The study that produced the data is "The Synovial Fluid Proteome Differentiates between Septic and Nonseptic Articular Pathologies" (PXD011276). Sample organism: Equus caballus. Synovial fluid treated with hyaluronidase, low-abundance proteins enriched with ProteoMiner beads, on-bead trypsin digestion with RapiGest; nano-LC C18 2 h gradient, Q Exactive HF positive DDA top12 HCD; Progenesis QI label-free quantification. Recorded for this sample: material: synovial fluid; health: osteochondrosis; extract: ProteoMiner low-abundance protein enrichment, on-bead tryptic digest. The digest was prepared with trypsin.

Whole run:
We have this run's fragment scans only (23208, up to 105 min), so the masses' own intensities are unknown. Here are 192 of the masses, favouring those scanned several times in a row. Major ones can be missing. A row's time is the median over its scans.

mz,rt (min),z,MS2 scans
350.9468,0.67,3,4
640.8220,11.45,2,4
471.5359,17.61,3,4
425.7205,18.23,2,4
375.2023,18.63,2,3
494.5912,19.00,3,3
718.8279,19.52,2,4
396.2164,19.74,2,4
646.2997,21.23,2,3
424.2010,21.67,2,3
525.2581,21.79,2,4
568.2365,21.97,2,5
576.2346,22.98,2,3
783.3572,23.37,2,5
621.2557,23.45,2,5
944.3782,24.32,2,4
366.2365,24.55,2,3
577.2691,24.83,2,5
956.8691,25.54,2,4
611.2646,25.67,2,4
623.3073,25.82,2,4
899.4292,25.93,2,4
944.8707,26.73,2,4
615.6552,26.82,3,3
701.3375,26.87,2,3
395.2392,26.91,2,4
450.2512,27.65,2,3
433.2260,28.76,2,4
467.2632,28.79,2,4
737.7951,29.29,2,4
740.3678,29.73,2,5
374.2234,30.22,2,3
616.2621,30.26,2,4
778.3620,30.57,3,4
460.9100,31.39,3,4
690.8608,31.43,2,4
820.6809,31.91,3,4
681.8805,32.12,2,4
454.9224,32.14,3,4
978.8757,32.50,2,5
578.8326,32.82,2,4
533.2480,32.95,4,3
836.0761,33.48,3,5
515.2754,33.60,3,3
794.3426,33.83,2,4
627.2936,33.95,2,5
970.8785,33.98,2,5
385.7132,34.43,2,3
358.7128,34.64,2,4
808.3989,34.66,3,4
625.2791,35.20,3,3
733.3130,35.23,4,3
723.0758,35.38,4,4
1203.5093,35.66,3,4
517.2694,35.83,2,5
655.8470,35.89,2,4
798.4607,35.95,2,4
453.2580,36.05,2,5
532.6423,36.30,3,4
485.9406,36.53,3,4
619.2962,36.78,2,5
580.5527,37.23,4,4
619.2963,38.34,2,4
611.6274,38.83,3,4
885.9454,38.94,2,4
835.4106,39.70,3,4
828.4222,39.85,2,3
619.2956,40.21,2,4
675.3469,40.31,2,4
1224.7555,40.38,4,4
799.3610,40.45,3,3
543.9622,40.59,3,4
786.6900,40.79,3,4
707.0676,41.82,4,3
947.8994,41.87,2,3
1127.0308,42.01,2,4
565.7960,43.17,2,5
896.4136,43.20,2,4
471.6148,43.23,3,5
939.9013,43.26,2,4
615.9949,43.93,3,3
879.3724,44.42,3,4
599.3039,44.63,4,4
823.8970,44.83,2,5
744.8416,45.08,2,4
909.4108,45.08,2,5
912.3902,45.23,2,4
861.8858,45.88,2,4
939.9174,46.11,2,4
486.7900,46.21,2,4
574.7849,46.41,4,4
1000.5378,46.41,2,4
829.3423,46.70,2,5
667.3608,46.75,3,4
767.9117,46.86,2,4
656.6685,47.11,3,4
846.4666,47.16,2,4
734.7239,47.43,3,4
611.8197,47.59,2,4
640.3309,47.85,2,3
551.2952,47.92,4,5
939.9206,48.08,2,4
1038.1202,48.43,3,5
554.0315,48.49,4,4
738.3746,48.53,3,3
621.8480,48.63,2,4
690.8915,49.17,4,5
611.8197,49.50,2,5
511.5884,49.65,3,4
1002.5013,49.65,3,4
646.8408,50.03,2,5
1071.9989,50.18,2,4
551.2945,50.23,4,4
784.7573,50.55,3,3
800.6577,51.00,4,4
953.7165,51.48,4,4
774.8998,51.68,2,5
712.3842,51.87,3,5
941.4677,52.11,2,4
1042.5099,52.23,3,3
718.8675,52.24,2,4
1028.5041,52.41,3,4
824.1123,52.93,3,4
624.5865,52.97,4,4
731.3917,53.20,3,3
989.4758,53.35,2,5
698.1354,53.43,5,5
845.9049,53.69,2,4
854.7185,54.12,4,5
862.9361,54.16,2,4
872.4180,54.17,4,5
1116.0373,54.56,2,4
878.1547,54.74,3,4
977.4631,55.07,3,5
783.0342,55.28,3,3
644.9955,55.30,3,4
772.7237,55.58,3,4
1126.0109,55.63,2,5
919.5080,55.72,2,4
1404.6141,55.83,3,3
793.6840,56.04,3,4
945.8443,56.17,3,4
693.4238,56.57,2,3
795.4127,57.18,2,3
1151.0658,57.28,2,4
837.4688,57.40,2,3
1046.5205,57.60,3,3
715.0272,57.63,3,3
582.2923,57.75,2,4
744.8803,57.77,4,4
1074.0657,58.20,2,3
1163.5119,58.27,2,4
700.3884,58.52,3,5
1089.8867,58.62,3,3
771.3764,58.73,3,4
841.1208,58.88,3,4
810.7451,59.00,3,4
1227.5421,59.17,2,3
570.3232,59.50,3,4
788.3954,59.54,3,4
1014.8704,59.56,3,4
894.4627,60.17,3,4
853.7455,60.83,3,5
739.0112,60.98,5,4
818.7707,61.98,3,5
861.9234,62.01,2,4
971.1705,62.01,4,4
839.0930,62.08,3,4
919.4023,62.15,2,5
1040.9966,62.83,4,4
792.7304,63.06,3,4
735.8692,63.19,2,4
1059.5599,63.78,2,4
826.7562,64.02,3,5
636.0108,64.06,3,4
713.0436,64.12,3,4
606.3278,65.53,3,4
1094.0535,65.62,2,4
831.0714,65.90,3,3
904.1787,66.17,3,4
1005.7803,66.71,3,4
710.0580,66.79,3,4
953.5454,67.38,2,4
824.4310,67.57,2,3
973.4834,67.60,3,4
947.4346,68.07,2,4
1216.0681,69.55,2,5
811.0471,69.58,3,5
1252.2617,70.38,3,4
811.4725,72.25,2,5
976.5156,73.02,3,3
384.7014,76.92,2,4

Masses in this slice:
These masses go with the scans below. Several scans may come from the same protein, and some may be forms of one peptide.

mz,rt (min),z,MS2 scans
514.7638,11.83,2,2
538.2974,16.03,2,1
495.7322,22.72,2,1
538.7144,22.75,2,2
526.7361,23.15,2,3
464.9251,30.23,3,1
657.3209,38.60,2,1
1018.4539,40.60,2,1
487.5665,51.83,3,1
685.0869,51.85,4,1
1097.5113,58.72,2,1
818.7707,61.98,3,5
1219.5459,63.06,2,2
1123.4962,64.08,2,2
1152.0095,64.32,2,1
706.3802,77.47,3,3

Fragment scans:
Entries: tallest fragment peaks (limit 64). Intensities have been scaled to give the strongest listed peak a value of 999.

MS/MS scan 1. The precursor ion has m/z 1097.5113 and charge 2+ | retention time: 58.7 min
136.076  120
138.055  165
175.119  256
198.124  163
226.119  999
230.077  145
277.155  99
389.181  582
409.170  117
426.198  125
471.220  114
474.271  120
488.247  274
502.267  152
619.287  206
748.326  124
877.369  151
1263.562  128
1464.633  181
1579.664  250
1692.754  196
Identified fragments:
- 175.12: y1
- 488.25: y4
- 619.29: y5
- 748.33: y6
- 877.37: y7
- 1263.56: y10
- 1464.63: y12
- 1579.66: y13
- 1692.75: y14
- 226.12: b2
- 389.18: b3
- 502.27: b4
- 471.22: y4-NH3
- 198.12: a2
- 474.27: a4
- 277.16: internal-YL
- 136.08: imm. Y
Match: PQYLLDSNSWIEEMPSER [near certain, 99%]

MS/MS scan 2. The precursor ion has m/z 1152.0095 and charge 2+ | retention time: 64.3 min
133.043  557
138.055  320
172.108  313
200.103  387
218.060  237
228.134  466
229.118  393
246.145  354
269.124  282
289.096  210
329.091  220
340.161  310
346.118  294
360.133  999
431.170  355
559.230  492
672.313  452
Identified fragments:
- 246.15: y2
- 200.10: b2
- 360.13: b3
- 431.17: b4
- 559.23: b5
- 672.31: b6
- 228.13: y2-H2O
- 229.12: y2-NH3
- 172.11: a2
- 218.06: internal-GC[Carbamidomethyl]
- 289.10: internal-C[Carbamidomethyl]Q
- 346.12: internal-QGC[Carbamidomethyl]
- 133.04: imm. C(cam)
Match: [Carbamidomethyl]-AAC[Carbamidomethyl]AQLSDFLQEYGTQGC[Carbamidomethyl]QV [toss-up, 40%]

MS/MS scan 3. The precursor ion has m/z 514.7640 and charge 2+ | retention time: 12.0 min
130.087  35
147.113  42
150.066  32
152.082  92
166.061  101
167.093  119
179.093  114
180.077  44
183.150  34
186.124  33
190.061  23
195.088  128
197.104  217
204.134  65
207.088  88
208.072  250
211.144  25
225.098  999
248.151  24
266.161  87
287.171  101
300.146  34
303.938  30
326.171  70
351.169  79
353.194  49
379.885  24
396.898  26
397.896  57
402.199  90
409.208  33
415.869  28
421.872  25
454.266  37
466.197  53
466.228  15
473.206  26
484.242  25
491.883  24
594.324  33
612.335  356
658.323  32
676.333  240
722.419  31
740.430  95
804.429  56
Identified fragments:
- 147.11: y1
- 204.13: y2
- 351.17: y3
- 466.20: y4
- 676.33: y6
- 804.43: y7
- 225.10: b2
- 353.19: b3
- 130.09: y1-NH3
- 186.12: y2-H2O
- 287.17: y3-CH4SO
- 402.20: y4-CH4SO
- 612.34: y6-CH4SO
- 658.32: y6-H2O
- 740.43: y7-CH4SO
- 207.09: b2-H2O
- 197.10: a2
- 183.15: internal-PL-CO
- 211.14: internal-PL
- 266.16: internal-HK
- 326.17: internal-PLD
- 454.27: internal-KPLD
- 473.21: internal-PLDM[Oxidation]
Match: SHKPLDM[Oxidation]GK [near certain, 99%]

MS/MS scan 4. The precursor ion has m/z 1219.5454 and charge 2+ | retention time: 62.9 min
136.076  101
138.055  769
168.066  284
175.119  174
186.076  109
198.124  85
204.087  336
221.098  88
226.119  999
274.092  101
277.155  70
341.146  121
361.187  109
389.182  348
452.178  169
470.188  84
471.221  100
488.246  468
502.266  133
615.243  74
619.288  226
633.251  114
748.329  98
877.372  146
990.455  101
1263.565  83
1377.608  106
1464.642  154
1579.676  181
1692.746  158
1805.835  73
Compared with scan 1, this peptide measures about 244.07 Da heavier. Recurring here: that scan's y4, y5, y6, y7, y10, y12, y13 and y14. Moved by the same mass: scan 1's b2 to 470.19 (b4 here), b3 to 633.25 (b5 here).
Identified fragments:
- 175.12: y1
- 488.25: y4
- 619.29: y5
- 748.33: y6
- 877.37: y7
- 990.46: y8
- 1263.57: y10
- 1377.61: y11
- 1464.64: y12
- 1579.68: y13
- 1692.75: y14
- 1805.84: y15
- 470.19: b4
- 633.25: b5
- 471.22: y4-NH3
- 452.18: b4-H2O
- 615.24: b5-H2O
- 198.12: internal-PQ-CO
- 226.12: internal-PQ
- 277.16: internal-YL
- 341.15: internal-DPQ
- 389.18: internal-PQY
- 502.27: internal-PQYL
- 136.08: imm. Y
Match: EDPQYLLDSNSWIEEMPSER [near certain, 99%]

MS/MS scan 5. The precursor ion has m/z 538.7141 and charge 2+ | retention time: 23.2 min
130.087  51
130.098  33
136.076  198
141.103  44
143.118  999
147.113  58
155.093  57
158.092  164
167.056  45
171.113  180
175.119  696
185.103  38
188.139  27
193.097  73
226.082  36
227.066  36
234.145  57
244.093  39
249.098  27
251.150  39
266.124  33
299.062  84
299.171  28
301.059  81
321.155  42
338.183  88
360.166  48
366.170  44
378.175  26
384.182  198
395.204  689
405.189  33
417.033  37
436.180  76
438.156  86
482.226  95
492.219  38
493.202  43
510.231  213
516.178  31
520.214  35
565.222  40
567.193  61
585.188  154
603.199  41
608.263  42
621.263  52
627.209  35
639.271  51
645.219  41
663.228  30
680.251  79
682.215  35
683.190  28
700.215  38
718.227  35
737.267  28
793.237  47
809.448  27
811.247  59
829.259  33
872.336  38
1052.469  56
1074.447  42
Identified fragments:
- 175.12: y1
- 338.18: y2
- 395.20: y3
- 510.23: y4
- 639.27: y5
- 171.11: b2
- 299.17: b3
- 438.16: b4
- 567.19: b5
- 158.09: y1-NH3
- 321.16: y2-NH3
- 378.18: y3-NH3
- 492.22: y4-H2O
- 493.20: y4-NH3
- 621.26: y5-H2O
- 143.12: a2
- 136.08: imm. Y
Match: GLQDEDGYR with an aluminium ion in place of three protons (+23.958 Da) (unlocalised) [very likely, 90%]

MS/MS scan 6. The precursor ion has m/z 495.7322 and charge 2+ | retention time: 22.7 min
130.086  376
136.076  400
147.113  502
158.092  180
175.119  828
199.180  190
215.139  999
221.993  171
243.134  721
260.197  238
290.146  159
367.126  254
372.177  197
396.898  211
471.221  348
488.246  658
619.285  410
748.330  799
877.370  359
Compared with scan 1, the neutral mass is about 1203.56 Da lighter. Recurring here: that scan's y1, y4, y5, y6 and y7.
Identified fragments:
- 175.12: y1
- 488.25: y4
- 619.29: y5
- 748.33: y6
- 877.37: y7
- 243.13: b2
- 372.18: b3
- 158.09: y1-NH3
- 471.22: y4-NH3
- 215.14: a2
Match: IEEMPSER [near certain, 99%]

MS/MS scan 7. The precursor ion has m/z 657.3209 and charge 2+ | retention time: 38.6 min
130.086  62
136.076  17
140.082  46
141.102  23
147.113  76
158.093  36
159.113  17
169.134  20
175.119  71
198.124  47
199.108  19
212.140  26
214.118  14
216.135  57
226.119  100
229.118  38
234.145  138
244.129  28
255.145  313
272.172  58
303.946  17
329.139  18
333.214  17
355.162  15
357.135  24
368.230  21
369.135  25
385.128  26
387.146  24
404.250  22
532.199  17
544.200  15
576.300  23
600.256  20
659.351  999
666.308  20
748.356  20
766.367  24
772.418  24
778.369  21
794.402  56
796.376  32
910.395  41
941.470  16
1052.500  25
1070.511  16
Identified fragments:
- 147.11: y1
- 234.15: y2
- 333.21: y3
- 404.25: y4
- 794.40: y8
- 941.47: y9
- 1070.51: y10
- 244.13: b3
- 910.40: b9
- 130.09: y1-NH3
- 1052.50: y10-H2O
- 226.12: b3-H2O
- 355.16: b4-H2O
- 216.14: a3
Match: GSVEFPVGDAVSK with a sodium ion in place of a proton (+21.982 Da) (unlocalised) [very likely, 90%]

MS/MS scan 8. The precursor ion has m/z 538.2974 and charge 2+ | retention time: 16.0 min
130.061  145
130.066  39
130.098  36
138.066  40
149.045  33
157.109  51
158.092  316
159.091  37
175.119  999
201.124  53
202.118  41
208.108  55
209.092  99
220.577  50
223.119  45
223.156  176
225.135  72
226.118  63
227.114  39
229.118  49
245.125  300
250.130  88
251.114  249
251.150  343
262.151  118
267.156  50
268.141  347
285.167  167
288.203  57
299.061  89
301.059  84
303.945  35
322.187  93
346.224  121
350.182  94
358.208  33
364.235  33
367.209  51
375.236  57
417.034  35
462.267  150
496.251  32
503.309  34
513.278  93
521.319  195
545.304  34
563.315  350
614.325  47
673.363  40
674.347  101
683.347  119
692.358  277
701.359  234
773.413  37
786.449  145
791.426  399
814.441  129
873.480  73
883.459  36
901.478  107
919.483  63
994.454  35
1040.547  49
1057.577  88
Identified fragments:
- 175.12: y1
- 262.15: y2
- 375.24: y3
- 462.27: y4
- 563.32: y5
- 692.36: y6
- 791.43: y7
- 285.17: b2
- 513.28: b4
- 614.33: b5
- 701.36: b6
- 814.44: b7
- 901.48: b8
- 157.11: y1-H2O
- 158.09: y1-NH3
- 245.13: y2-NH3
- 358.21: y3-NH3
- 545.30: y5-H2O
- 674.35: y6-H2O
- 773.41: y7-H2O
- 267.16: b2-H2O
- 268.14: b2-NH3
- 367.21: b3-NH3
- 496.25: b4-NH3
- 683.35: b6-H2O
- 883.46: b8-H2O
- 673.36: a6
- 786.45: a7
- 873.48: a8
- 201.12: internal-SI
- 229.12: internal-VE
Match: QRVETSISR [near certain, 99%]

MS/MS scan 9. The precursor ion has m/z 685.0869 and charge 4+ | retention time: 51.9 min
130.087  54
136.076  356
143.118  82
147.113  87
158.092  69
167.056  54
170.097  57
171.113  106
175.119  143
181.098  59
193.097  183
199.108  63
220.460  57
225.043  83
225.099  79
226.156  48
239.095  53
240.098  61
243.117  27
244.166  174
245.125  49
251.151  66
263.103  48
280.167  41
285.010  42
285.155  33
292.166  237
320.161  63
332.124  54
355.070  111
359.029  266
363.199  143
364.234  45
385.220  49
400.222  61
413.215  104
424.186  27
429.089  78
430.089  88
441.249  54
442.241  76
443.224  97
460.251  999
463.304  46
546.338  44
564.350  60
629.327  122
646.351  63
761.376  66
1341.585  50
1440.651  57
Identified fragments:
- 175.12: y1
- 363.20: y3
- 460.25: y4
- 280.17: y5^2
- 646.35: y6
- 761.38: y7
- 320.16: b2
- 1341.59: b11
- 1440.65: b12
- 158.09: y1-NH3
- 245.13: y2-NH3
- 442.24: y4-H2O
- 443.22: y4-NH3
- 629.33: y6-NH3
- 193.10: a1
- 292.17: a2
- 171.11: internal-PT-CO
- 181.10: internal-PT-H2O
- 199.11: internal-PT
- 225.10: internal-SH
- 263.10: internal-FD
- 463.30: internal-HVLL
- 136.08: imm. Y
Match: [Carbamidomethyl]-YVSHFETEGPHVLLYFDSVPTSR [toss-up, 40%]

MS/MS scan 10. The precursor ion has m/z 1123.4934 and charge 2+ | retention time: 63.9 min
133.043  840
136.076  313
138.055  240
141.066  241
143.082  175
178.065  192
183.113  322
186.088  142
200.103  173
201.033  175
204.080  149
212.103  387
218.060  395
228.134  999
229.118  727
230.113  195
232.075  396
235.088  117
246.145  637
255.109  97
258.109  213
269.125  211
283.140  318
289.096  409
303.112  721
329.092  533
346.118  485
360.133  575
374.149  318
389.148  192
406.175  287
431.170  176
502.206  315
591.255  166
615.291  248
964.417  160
Identified fragments:
- 246.15: y2
- 406.18: y3
- 591.26: y5
- 143.08: b2
- 303.11: b3
- 374.15: b4
- 502.21: b5
- 615.29: b6
- 964.42: b9
- 228.13: y2-H2O
- 229.12: y2-NH3
- 389.15: y3-NH3
- 346.12: internal-QGC[Carbamidomethyl]
- 360.13: internal-C[Carbamidomethyl]AQ
- 431.17: internal-AC[Carbamidomethyl]AQ
- 133.04: imm. C(cam)
- 136.08: imm. Y
Match: AAC[Carbamidomethyl]AQLSDFLQEYGTQGC[Carbamidomethyl]QV [very likely, 90%]

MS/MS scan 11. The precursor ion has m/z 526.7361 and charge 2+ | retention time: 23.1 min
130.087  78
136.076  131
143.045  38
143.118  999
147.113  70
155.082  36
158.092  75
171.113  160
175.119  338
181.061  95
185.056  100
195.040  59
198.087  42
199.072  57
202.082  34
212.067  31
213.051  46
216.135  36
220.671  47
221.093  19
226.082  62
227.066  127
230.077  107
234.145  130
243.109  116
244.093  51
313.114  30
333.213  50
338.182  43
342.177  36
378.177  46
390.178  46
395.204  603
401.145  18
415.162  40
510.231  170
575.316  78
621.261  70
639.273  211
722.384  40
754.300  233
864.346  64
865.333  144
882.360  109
Against scan 5, the neutral mass is about 23.96 Da lighter. Shared peaks include that scan's b2, y1, y2, y3, y4 and y5.
Identified fragments:
- 175.12: y1
- 338.18: y2
- 395.20: y3
- 510.23: y4
- 639.27: y5
- 754.30: y6
- 882.36: y7
- 171.11: b2
- 158.09: y1-NH3
- 378.18: y3-NH3
- 621.26: y5-H2O
- 864.35: y7-H2O
- 865.33: y7-NH3
- 143.12: a2
- 221.09: internal-GY
- 244.09: internal-QD
- 136.08: imm. Y
Match: GLQDEDGYR [near certain, 99%]

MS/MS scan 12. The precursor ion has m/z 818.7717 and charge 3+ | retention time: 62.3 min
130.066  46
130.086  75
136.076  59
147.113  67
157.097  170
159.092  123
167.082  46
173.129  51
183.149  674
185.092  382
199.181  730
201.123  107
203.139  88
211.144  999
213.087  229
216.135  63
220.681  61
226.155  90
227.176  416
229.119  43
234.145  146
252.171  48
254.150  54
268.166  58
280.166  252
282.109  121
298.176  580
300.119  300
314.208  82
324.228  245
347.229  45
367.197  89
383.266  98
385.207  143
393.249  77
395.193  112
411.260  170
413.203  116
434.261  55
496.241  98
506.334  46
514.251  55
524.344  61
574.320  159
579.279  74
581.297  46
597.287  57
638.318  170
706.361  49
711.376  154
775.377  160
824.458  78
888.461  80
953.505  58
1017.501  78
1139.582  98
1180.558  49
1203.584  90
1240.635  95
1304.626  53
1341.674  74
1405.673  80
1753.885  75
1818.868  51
Identified fragments:
- 147.11: y1
- 234.15: y2
- 347.23: y3
- 434.26: y4
- 581.30: y5
- 638.32: y6
- 775.38: y7
- 888.46: y8
- 1017.50: y9
- 1203.58: y10
- 1304.63: y11
- 1405.67: y12
- 227.18: b2
- 314.21: b3
- 411.26: b4
- 524.34: b5
- 130.09: y1-NH3
- 216.14: y2-H2O
- 574.32: y6-CH4SO
- 711.38: y7-CH4SO
- 824.46: y8-CH4SO
- 953.51: y9-CH4SO
- 1139.58: y10-CH4SO
- 1240.64: y11-CH4SO
- 1341.67: y12-CH4SO
- 1753.89: y16-CH4SO
- 393.25: b4-H2O
- 506.33: b5-H2O
- 199.18: a2
- 383.27: a4
- 280.17: internal-LSP-H2O
- 282.11: internal-PDS-H2O
- 298.18: internal-LSP
- 300.12: internal-PDS
- 324.23: internal-PLL
- 413.20: internal-LPDS
- 514.25: internal-PDSLT
- 159.09: imm. W
Match: LLSPLLPDSLTTWEIHGM[Oxidation]SLSK [near certain, 99%]

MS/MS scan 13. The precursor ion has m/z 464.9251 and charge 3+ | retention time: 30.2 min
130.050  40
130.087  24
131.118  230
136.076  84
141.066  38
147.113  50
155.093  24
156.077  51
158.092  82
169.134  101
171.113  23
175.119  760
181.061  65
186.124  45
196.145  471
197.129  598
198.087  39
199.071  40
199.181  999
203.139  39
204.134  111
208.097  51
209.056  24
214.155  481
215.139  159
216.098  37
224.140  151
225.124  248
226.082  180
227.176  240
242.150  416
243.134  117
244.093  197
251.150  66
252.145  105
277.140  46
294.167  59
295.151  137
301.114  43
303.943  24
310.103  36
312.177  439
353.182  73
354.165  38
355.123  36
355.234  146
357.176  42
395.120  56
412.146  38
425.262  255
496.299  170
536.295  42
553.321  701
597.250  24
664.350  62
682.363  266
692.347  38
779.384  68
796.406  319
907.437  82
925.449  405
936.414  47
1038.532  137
Identified fragments:
- 175.12: y1
- 312.18: y2
- 425.26: y3
- 496.30: y4
- 553.32: y5
- 682.36: y6
- 796.41: y7
- 925.45: y8
- 1038.53: y9
- 227.18: b2
- 355.23: b3
- 158.09: y1-NH3
- 294.17: y2-H2O
- 295.15: y2-NH3
- 536.30: y5-NH3
- 664.35: y6-H2O
- 779.38: y7-NH3
- 907.44: y8-H2O
- 199.18: a2
- 214.16: internal-LQ-CO
- 215.14: internal-IE-CO
- 216.10: internal-EN-CO
- 225.12: internal-IE-H2O
- 226.08: internal-EN-H2O
- 242.15: internal-LQ
- 243.13: internal-IE
- 244.09: internal-EN
- 251.15: internal-IH
- 301.11: internal-NEG
- 357.18: internal-IEN
Match: ILQIENEGAIHR [near certain, 99%]

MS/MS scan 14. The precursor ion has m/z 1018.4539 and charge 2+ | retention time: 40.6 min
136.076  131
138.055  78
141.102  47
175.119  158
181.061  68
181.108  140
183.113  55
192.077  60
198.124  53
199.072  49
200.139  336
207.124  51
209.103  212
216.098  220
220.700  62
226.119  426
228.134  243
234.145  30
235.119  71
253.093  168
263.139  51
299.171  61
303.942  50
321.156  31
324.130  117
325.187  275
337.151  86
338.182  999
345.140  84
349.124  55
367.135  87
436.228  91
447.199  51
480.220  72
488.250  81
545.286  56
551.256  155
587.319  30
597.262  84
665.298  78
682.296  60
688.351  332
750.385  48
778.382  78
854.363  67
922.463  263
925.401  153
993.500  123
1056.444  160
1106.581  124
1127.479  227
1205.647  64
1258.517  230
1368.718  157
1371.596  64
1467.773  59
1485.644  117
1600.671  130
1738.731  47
Identified fragments:
- 175.12: y1
- 338.18: y2
- 597.26: y5
- 854.36: y7
- 925.40: y8
- 1056.44: y9
- 1127.48: y10
- 1258.52: y11
- 1371.60: y12
- 1485.64: y13
- 1600.67: y14
- 228.13: b2
- 299.17: b3
- 436.23: b4
- 551.26: b5
- 665.30: b6
- 778.38: b7
- 321.16: y2-NH3
- 200.14: a2
- 750.39: a7
- 181.11: internal-AH-CO
- 209.10: internal-AH
- 253.09: internal-HD
- 324.13: internal-AHD
- 345.14: internal-QES
- 367.14: internal-HDN
- 480.22: internal-HDNL
- 136.08: imm. Y
Match: NIAHDNLMAMAQESGDYR [near certain, 99%]

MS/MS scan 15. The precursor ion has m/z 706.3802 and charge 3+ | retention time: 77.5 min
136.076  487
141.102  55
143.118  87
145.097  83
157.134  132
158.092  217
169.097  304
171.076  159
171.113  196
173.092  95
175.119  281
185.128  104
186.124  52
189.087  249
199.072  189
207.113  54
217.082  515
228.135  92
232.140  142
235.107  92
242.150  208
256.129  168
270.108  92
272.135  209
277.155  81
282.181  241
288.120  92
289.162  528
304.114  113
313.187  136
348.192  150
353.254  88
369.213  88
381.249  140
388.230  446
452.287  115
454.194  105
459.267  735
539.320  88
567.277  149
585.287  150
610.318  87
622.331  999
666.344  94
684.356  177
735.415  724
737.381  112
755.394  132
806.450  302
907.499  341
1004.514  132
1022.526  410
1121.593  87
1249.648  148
Identified fragments:
- 175.12: y1
- 232.14: y2
- 289.16: y3
- 388.23: y4
- 459.27: y5
- 622.33: y6
- 735.42: y7
- 806.45: y8
- 907.50: y9
- 1022.53: y10
- 1121.59: y11
- 1249.65: y13
- 217.08: b2
- 304.11: b3
- 585.29: b6
- 684.36: b7
- 755.39: b8
- 158.09: y1-NH3
- 272.14: y3-NH3
- 1004.51: y10-H2O
- 199.07: b2-H2O
- 454.19: b5-H2O
- 567.28: b6-H2O
- 666.34: b7-H2O
- 737.38: b8-H2O
- 189.09: a2
- 141.10: internal-PA-CO
- 143.12: internal-VA-CO
- 145.10: internal-TA-CO
- 157.13: internal-AL-CO
- 169.10: internal-PA
- 171.11: internal-VA
- 173.09: internal-TA
- 185.13: internal-AL
- 207.11: internal-YA-CO
- 228.14: internal-GAV
- 235.11: internal-YA
- 242.15: internal-ALG
- 256.13: internal-SPA
- 270.11: internal-DTA-H2O
- 277.16: internal-LY
- 282.18: internal-PAL
- 288.12: internal-DTA
- 313.19: internal-ALGA
- 348.19: internal-ALY
- 369.21: internal-SPAL
- 381.25: internal-PALV
- 452.29: internal-PALVA
- 136.08: imm. Y
Match: TDSPALVALGAVDTALYAVGGR [near certain, 99%]

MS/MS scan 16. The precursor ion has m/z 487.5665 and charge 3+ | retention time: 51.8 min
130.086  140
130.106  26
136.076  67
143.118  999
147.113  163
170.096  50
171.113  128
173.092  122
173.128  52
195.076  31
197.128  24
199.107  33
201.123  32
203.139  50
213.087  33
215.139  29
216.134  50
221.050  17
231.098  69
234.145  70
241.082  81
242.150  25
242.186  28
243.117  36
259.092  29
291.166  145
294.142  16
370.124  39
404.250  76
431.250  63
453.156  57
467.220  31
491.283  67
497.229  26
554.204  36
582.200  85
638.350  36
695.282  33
Identified fragments:
- 147.11: y1
- 234.15: y2
- 291.17: y3
- 404.25: y4
- 491.28: y5
- 638.35: y6
- 171.11: b2
- 453.16: b4
- 582.20: b5
- 695.28: b6
- 130.09: y1-NH3
- 216.13: y2-H2O
- 143.12: a2
- 554.20: a5
- 173.13: internal-SL-CO
- 201.12: internal-SL
- 231.10: internal-EE-CO
- 241.08: internal-EE-H2O
- 242.15: internal-LQ
- 259.09: internal-EE
Match: GIEEELQFSLGSK plus an aluminium ion in place of three protons (+23.958 Da), site not determined [very likely, 90%]

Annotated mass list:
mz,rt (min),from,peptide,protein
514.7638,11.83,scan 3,SHKPLDM[Oxidation]GK,C4a anaphylatoxin (A0A9L0R7H5)
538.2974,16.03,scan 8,QRVETSISR,C4a anaphylatoxin (A0A9L0R7H5)
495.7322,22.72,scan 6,IEEMPSER,C4a anaphylatoxin (A0A9L0R7H5)
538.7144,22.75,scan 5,GLQDEDGYR with an aluminium ion in place of three protons (+23.958 Da); the site is not settled,C4a anaphylatoxin (A0A9L0R7H5)
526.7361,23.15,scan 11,GLQDEDGYR,C4a anaphylatoxin (A0A9L0R7H5)
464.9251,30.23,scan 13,ILQIENEGAIHR,C4a anaphylatoxin (A0A9L0R7H5)
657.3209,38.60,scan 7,GSVEFPVGDAVSK with a sodium ion in place of a proton (+21.982 Da); the site is not settled,C4a anaphylatoxin (A0A9L0R7H5)
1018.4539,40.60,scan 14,NIAHDNLMAMAQESGDYR,C4a anaphylatoxin (A0A9L0R7H5)
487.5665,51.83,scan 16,GIEEELQFSLGSK + an aluminium ion in place of three protons (+23.958 Da) (site open),C4a anaphylatoxin (A0A9L0R7H5)
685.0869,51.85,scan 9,[Carbamidomethyl]-YVSHFETEGPHVLLYFDSVPTSR (only a guess),"C4a anaphylatoxin (A0A9L0R7H5), if the peptide is right"
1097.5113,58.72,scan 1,PQYLLDSNSWIEEMPSER,C4a anaphylatoxin (A0A9L0R7H5)
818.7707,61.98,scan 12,LLSPLLPDSLTTWEIHGM[Oxidation]SLSK,C4a anaphylatoxin (A0A9L0R7H5)
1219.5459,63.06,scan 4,EDPQYLLDSNSWIEEMPSER,C4a anaphylatoxin (A0A9L0R7H5)
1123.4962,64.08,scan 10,AAC[Carbamidomethyl]AQLSDFLQEYGTQGC[Carbamidomethyl]QV,C4a anaphylatoxin (A0A9L0R7H5)
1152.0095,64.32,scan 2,[Carbamidomethyl]-AAC[Carbamidomethyl]AQLSDFLQEYGTQGC[Carbamidomethyl]QV (only a guess),"C4a anaphylatoxin (A0A9L0R7H5), if the peptide is right"
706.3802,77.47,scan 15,TDSPALVALGAVDTALYAVGGR,C4a anaphylatoxin (A0A9L0R7H5)

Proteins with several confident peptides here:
- Scans 1, 3, 4, 5, 6, 7, 8, 10, 11, 12, 13, 14, 15 and 16: 13 peptides of C4a anaphylatoxin (LOC100059239, A0A9L0R7H5). These scans cover residues 593-623, 794-815, 917-941, 1166-1174, 1211-1228, 1353-1365, 1605-1613, 1697-1716 and 1725-1744 of its 1744 residues. Scans 2 and 9 may belong here too.